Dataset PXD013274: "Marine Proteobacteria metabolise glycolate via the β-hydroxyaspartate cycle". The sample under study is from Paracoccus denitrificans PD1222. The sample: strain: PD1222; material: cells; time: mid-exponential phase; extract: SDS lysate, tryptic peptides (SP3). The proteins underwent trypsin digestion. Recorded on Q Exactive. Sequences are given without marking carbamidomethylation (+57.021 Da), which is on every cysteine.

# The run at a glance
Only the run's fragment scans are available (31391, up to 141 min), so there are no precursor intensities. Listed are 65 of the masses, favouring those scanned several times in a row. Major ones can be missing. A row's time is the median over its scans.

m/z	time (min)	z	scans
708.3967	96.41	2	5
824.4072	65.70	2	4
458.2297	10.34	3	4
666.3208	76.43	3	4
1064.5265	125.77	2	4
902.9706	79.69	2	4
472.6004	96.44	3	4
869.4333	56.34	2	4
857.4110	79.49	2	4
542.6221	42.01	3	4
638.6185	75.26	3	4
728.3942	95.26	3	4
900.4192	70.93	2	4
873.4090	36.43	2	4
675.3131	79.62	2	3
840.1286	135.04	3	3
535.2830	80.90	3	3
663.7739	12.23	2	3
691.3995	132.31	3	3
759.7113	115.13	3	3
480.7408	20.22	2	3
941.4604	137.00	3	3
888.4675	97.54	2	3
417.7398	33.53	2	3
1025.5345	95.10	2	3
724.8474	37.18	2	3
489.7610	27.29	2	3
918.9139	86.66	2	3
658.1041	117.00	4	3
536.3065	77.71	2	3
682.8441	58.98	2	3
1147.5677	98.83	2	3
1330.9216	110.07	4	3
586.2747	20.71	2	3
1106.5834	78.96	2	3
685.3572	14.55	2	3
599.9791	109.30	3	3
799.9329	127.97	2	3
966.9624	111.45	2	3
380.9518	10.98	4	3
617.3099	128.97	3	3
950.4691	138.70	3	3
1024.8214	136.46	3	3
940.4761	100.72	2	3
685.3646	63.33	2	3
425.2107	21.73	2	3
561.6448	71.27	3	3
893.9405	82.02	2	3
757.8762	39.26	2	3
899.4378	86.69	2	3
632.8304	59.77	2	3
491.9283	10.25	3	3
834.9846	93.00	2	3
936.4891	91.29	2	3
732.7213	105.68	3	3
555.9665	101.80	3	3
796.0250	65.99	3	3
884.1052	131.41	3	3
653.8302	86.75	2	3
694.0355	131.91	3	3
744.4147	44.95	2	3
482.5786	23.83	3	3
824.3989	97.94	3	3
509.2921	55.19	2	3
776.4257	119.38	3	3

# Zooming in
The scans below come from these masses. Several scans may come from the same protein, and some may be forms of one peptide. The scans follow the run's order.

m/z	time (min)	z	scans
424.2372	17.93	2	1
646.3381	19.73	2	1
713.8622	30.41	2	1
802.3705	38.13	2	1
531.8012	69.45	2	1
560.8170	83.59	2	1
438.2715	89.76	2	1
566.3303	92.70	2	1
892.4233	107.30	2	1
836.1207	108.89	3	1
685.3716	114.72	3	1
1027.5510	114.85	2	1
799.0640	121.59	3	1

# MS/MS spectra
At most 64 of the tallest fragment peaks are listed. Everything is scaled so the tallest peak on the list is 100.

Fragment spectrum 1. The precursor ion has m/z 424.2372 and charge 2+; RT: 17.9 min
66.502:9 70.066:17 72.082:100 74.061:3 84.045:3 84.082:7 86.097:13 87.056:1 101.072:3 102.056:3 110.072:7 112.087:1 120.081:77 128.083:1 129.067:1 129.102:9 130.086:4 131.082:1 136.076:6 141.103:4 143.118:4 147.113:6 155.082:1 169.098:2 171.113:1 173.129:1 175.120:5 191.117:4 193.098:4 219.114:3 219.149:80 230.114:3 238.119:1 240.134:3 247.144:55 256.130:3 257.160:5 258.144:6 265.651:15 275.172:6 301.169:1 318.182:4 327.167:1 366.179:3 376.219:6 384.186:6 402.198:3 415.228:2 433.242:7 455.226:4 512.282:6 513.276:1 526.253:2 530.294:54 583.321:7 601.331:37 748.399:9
Best hit: VFAPGTQK (very high)
Source protein: Cobyrinic acid a,c-diamide synthase (Pden_5035, A1BC51)
Annotation: immonium P (70.066); immonium V (72.082); immonium T (74.061); immonium Q-NH3 (84.045); immonium K-NH3 (84.082); immonium Q (101.072); immonium F (120.081); y1-H2O+ (129.102); y1-NH3+ (130.086); AP-CO internal (141.103); y1+ (147.113); PG internal (155.082); AP internal (169.098); FA-CO internal (191.117); FA internal (219.114); a2+ (219.149); TQ internal (230.114); PGT-H2O internal (238.119); b2+ (247.144); PGT internal (256.130); y2-H2O+ (257.160); y2-NH3+ (258.144); y5++ (265.651); y2+ (275.172); y6++ (301.169); b3+ (318.182); APGT internal (327.167); y3+ (376.219); PGTQ internal (384.186); y4-H2O+ (415.228); y4+ (433.242); y5-H2O+ (512.282); y5+ (530.294); y6-H2O+ (583.321); y6+ (601.331); y7+ (748.399)

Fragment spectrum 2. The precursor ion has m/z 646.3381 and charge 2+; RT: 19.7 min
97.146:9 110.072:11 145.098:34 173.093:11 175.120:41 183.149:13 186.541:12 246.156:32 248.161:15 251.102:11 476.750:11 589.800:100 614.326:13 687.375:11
Best hit: unknown

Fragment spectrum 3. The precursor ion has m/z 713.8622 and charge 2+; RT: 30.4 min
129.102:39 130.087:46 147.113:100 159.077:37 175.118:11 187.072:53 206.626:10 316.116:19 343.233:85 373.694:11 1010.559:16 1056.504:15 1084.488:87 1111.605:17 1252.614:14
Best hit: DAETDGRLPEPVK (high)
Source protein: Cobyrinic acid a,c-diamide synthase (Pden_5035, A1BC51)
Annotation: y1-H2O+ (129.102); y1-NH3+ (130.087); y1+ (147.113); a2+ (159.077); b2+ (187.072); b3+ (316.116); y3+ (343.233); y9+ (1010.559); b10+ (1084.488); y10+ (1111.605)

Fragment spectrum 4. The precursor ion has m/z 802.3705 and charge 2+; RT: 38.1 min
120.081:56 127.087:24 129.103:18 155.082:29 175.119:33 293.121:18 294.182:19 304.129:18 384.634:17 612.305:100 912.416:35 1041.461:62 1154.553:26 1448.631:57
Best hit: SSFQIEGENPPQDR (high)
Source protein: Filamentation induced by cAMP protein Fic (Pden_1534, A1B290)
Annotation: immonium F (120.081); y1+ (175.119); b3-H2O+ (304.129); y5+ (612.305); y8+ (912.416); y9+ (1041.461); y10+ (1154.553)

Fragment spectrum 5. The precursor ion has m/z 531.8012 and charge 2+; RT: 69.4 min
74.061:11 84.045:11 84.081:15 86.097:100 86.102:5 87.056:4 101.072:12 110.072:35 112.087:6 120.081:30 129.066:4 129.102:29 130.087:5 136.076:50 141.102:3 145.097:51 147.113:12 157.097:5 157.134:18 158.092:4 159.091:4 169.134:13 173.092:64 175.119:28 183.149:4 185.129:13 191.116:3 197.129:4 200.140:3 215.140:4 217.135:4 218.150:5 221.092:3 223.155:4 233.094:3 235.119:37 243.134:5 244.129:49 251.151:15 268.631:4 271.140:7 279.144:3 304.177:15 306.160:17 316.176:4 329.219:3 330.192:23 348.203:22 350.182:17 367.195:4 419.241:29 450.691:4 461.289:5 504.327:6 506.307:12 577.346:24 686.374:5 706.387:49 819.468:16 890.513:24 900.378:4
Best hit: TAAIEAFIAR (very high)
Source protein: Filamentation induced by cAMP protein Fic (Pden_1534, A1B290)
Annotation: a1+ (74.061); immonium E-H2O (84.045); immonium L/I (86.097); immonium R-NH3 (112.087); immonium F (120.081); a2+ (145.097); AI-CO internal (157.134); y1-NH3+ (158.092); b2+ (173.092); y1+ (175.119); AI internal (185.129); IE-CO internal (215.140); IE internal (243.134); b3+ (244.129); y4+ (506.307); y5+ (577.346); y6+ (706.387); y7+ (819.468); y8+ (890.513)

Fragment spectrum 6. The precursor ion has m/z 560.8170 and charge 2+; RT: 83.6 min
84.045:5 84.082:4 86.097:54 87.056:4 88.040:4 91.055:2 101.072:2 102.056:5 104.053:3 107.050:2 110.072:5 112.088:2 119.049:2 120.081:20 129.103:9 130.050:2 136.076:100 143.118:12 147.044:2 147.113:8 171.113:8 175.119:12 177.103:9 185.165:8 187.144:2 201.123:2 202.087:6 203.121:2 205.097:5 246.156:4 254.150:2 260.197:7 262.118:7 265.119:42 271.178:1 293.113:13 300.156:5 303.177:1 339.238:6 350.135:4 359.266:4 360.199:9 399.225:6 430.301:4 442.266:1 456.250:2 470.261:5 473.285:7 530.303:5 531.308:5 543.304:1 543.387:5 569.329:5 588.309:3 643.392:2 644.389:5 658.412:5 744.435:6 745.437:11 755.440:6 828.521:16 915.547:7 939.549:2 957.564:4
Best hit: YEGLDLAVLK (very high)
Source protein: Filamentation induced by cAMP protein Fic (Pden_1534, A1B290)
Annotation: immonium E-H2O (84.045); immonium K-NH3 (84.082); immonium L/I (86.097); immonium D (88.040); immonium E (102.056); y1-H2O+ (129.103); immonium Y (136.076); GL-CO internal (143.118); y1+ (147.113); GL internal (171.113); y2+ (260.197); a2+ (265.119); b2+ (293.113); EGL internal (300.156); b3+ (350.135); y3+ (359.266); GLDL internal (399.225); y4+ (430.301); y5+ (543.387); y6+ (658.412); y8+ (828.521); y9-H2O+ (939.549); y9+ (957.564)
Likely also present: GFGLTLGNALR, charge 2, m/z 559.82; its peaks: y1+ (175.119); b2+ (205.097); b3+ (262.118); y4+ (473.285); y5+ (530.303); y6+ (643.392); y7+ (744.435)

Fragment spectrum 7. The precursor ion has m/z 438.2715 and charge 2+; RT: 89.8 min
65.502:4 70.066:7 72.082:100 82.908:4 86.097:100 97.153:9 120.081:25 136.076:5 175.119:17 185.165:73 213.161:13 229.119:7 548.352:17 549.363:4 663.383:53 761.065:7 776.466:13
Best hit: VLDLLFR (very high)
Source protein: Filamentation induced by cAMP protein Fic (Pden_1534, A1B290)
Annotation: immonium V (72.082); immonium L/I (86.097); immonium F (120.081); y1+ (175.119); a2+ (185.165); b2+ (213.161); LD internal (229.119); y4+ (548.352); y5+ (663.383); y6+ (776.466)

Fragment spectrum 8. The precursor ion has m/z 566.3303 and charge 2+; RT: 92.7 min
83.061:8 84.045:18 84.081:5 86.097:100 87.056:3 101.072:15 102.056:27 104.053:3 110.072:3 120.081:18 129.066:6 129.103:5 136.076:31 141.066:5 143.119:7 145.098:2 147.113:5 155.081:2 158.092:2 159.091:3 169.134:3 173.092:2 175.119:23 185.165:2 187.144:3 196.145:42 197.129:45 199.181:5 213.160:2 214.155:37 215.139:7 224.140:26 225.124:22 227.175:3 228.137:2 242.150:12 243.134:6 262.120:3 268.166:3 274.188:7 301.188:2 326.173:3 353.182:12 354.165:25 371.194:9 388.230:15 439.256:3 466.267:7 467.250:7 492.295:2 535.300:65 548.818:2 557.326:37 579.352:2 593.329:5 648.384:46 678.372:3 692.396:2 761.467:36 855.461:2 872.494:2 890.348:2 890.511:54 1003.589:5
Best hit: QLELLFNVR (very high)
Source protein: Cobyrinic acid a,c-diamide synthase (Pden_5035, A1BC51)
Annotation: immonium E-H2O (84.045); immonium L/I (86.097); immonium N (87.056); a1+ (101.072); immonium E (102.056); immonium F (120.081); y1-NH3+ (158.092); y1+ (175.119); LL-CO internal (199.181); a2+ (214.155); LE-CO internal (215.139); b2-H2O+ (224.140); b2-NH3+ (225.124); LL internal (227.175); b2+ (242.150); LE internal (243.134); FN internal (262.120); y2+ (274.188); b3-H2O+ (353.182); b3-NH3+ (354.165); b3+ (371.194); y3+ (388.230); b4-H2O+ (466.267); b4-NH3+ (467.250); y4+ (535.300); precursor-H2O++ (557.326); b5-H2O+ (579.352); y5+ (648.384); y6+ (761.467); y7-H2O+ (872.494); y7+ (890.511); y8+ (1003.589)

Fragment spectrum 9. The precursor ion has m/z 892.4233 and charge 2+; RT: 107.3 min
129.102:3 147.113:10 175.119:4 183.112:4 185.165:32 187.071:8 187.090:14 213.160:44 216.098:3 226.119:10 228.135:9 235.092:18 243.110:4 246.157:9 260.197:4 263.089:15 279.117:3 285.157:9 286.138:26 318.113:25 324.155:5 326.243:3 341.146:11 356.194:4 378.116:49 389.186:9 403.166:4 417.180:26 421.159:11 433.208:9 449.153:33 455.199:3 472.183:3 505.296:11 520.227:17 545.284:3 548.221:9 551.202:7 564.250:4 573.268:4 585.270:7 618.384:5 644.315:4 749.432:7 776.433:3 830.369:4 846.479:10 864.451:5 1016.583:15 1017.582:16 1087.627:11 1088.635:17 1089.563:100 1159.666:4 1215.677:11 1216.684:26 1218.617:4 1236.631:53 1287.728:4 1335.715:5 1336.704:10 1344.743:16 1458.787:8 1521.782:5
Best hit: MMDAVFPQDMLSASLK (very high)
Source protein: Cobyrinic acid a,c-diamide synthase (Pden_5035, A1BC51)
Annotation: y1-H2O+ (129.102); y1+ (147.113); DA internal (187.071); PQ internal (226.119); a2+ (235.092); y2+ (260.197); b2+ (263.089); DAV internal (286.138); MDA internal (318.113); PQD internal (341.146); b3+ (378.116); MDAV internal (417.180); a4+ (421.159); DAVF internal (433.208); b4+ (449.153); PQDM internal (472.183); y5+ (505.296); a5+ (520.227); y10++ (545.284); b5+ (548.221); PQDML internal (585.270); y6+ (618.384); y8+ (864.451); y10+ (1089.563); y11-H2O+ (1218.617); y11+ (1236.631)
Likely also present: IVLNGAGAAGIACLELLK, charge 2, m/z 892.01; its peaks: b2+ (213.160); b3+ (326.243); y7+ (846.479); y9+ (1016.583); y10+ (1087.627); y12+ (1215.677)

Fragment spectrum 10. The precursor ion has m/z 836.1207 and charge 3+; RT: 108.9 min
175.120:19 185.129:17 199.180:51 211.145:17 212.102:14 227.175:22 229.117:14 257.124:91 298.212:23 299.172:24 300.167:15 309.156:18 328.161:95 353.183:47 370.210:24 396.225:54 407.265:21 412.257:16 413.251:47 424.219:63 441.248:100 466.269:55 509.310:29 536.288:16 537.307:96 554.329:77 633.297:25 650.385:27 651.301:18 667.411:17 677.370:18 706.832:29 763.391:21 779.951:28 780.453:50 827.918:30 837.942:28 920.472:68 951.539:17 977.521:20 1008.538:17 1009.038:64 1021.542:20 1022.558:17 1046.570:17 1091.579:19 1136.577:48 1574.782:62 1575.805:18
Best hit: AANALLIPAPPNNIDFASTAHFLK (high)
Source protein: Cobyrinic acid a,c-diamide synthase (Pden_5035, A1BC51)
Annotation: AL internal (185.129); LL-CO internal (199.180); IP internal (211.145); PN internal (212.102); LL internal (227.175); ID internal (229.117); b3+ (257.124); ALL internal (298.212); NAL internal (299.172); a4+ (300.167); PPN internal (309.156); b4+ (328.161); ANAL internal (370.210); y3+ (407.265); NALL internal (412.257); a5+ (413.251); b5-NH3+ (424.219); b5+ (441.248); b6-NH3+ (537.307); b6+ (554.329); b7-NH3+ (650.385); b7+ (667.411); y15-NH3++ (827.918); y17++ (920.472); y9+ (1021.542); y10+ (1136.577); y14+ (1574.782)

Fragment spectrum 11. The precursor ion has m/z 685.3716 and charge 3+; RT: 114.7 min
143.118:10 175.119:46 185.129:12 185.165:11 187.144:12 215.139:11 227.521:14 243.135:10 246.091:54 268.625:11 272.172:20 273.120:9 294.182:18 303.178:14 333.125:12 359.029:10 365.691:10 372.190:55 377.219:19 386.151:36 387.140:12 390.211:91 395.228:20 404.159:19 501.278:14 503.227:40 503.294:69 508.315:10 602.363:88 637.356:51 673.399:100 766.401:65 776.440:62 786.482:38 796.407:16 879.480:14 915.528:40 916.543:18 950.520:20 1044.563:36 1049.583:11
Best hit: MNSAVPPVTLEELAVLSQR (very high)
Source protein: Cobyrinic acid a,c-diamide synthase (Pden_5035, A1BC51)
Annotation: y1+ (175.119); LA internal (185.129); TL-CO internal (187.144); TL internal (215.139); LE internal (243.135); b2+ (246.091); NSA internal (273.120); VPP internal (294.182); y2+ (303.178); b3+ (333.125); NSAV internal (372.190); b4-H2O+ (386.151); b4-NH3+ (387.140); y3+ (390.211); PPVT internal (395.228); b4+ (404.159); b5+ (503.227); y4+ (503.294); PPVTL internal (508.315); y5+ (602.363); PPVTLE internal (637.356); y6+ (673.399); y14++ (776.440); y7+ (786.482); b8+ (796.407); y8+ (915.528); y9+ (1044.563)

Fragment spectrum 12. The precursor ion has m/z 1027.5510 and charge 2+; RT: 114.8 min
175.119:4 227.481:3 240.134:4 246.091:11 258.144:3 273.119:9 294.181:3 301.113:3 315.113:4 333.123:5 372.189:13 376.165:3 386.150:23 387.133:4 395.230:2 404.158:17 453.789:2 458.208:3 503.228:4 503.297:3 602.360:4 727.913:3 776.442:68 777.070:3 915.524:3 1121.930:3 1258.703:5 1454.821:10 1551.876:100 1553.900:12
Same neutral mass as scan 11, at another charge and at about the same time. Shared peaks include scan 11's b3+, b4+, b5+, y1+, y4+, y5+, y8+ and y14++.
Best hit: MNSAVPPVTLEELAVLSQR (very high)
Source protein: Cobyrinic acid a,c-diamide synthase (Pden_5035, A1BC51)
Annotation: y1+ (175.119); SAV-H2O internal (240.134); b2+ (246.091); SAV internal (258.144); NSA internal (273.119); VPP internal (294.181); b3-H2O+ (315.113); b3+ (333.123); NSAV internal (372.189); a4+ (376.165); b4-H2O+ (386.150); b4-NH3+ (387.133); PPVT internal (395.230); b4+ (404.158); b5+ (503.228); y4+ (503.297); y5+ (602.360); y13++ (727.913); y14++ (776.442); y8+ (915.524); y11+ (1258.703); y13+ (1454.821); y14+ (1551.876)

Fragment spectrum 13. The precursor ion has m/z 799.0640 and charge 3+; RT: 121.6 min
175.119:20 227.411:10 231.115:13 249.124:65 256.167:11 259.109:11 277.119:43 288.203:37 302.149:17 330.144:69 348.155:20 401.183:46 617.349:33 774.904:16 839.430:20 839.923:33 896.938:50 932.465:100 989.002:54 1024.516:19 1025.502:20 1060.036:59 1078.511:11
Best hit: EFAALADEEADRIEAIYAELR (very high)
Source protein: Filamentation induced by cAMP protein Fic (Pden_1534, A1B290)
Annotation: y1+ (175.119); a2+ (249.124); AAL internal (256.167); b2-H2O+ (259.109); b2+ (277.119); y2+ (288.203); b3-H2O+ (330.144); b3+ (348.155); b4-H2O+ (401.183); y10++ (617.349); y13++ (774.904); y14++ (839.430); y15++ (896.938); y16++ (932.465); y17++ (989.002); y18++ (1024.516); y19++ (1060.036)

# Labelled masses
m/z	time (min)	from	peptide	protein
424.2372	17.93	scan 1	VFAPGTQK	Cobyrinic acid a,c-diamide synthase (A1BC51)
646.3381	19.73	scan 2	not assigned	-
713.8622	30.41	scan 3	DAETDGRLPEPVK	Cobyrinic acid a,c-diamide synthase (A1BC51)
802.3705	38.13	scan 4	SSFQIEGENPPQDR	Filamentation induced by cAMP protein Fic (A1B290)
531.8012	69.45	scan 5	TAAIEAFIAR	Filamentation induced by cAMP protein Fic (A1B290)
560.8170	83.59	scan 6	YEGLDLAVLK	Filamentation induced by cAMP protein Fic (A1B290)
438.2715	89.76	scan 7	VLDLLFR	Filamentation induced by cAMP protein Fic (A1B290)
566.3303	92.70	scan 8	QLELLFNVR	Cobyrinic acid a,c-diamide synthase (A1BC51)
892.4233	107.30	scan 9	MMDAVFPQDMLSASLK	Cobyrinic acid a,c-diamide synthase (A1BC51)
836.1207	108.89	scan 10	AANALLIPAPPNNIDFASTAHFLK	Cobyrinic acid a,c-diamide synthase (A1BC51)
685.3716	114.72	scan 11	MNSAVPPVTLEELAVLSQR	Cobyrinic acid a,c-diamide synthase (A1BC51)
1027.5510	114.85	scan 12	MNSAVPPVTLEELAVLSQR	Cobyrinic acid a,c-diamide synthase (A1BC51)
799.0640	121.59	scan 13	EFAALADEEADRIEAIYAELR	Filamentation induced by cAMP protein Fic (A1B290)

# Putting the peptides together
- Scans 1, 3, 8, 9, 10, 11 and 12: 6 peptides of Cobyrinic acid a,c-diamide synthase (Pden_5035, A1BC51). These scans cover residues 1-19, 31-47, 62-74, 257-280 and 321-336 of its 399 residues.
- Scans 4, 5, 6, 7 and 13: 5 peptides of Filamentation induced by cAMP protein Fic (Pden_1534, A1B290). These scans cover residues 108-117, 205-214, 246-259, 491-497 and 514-534 of its 537 residues.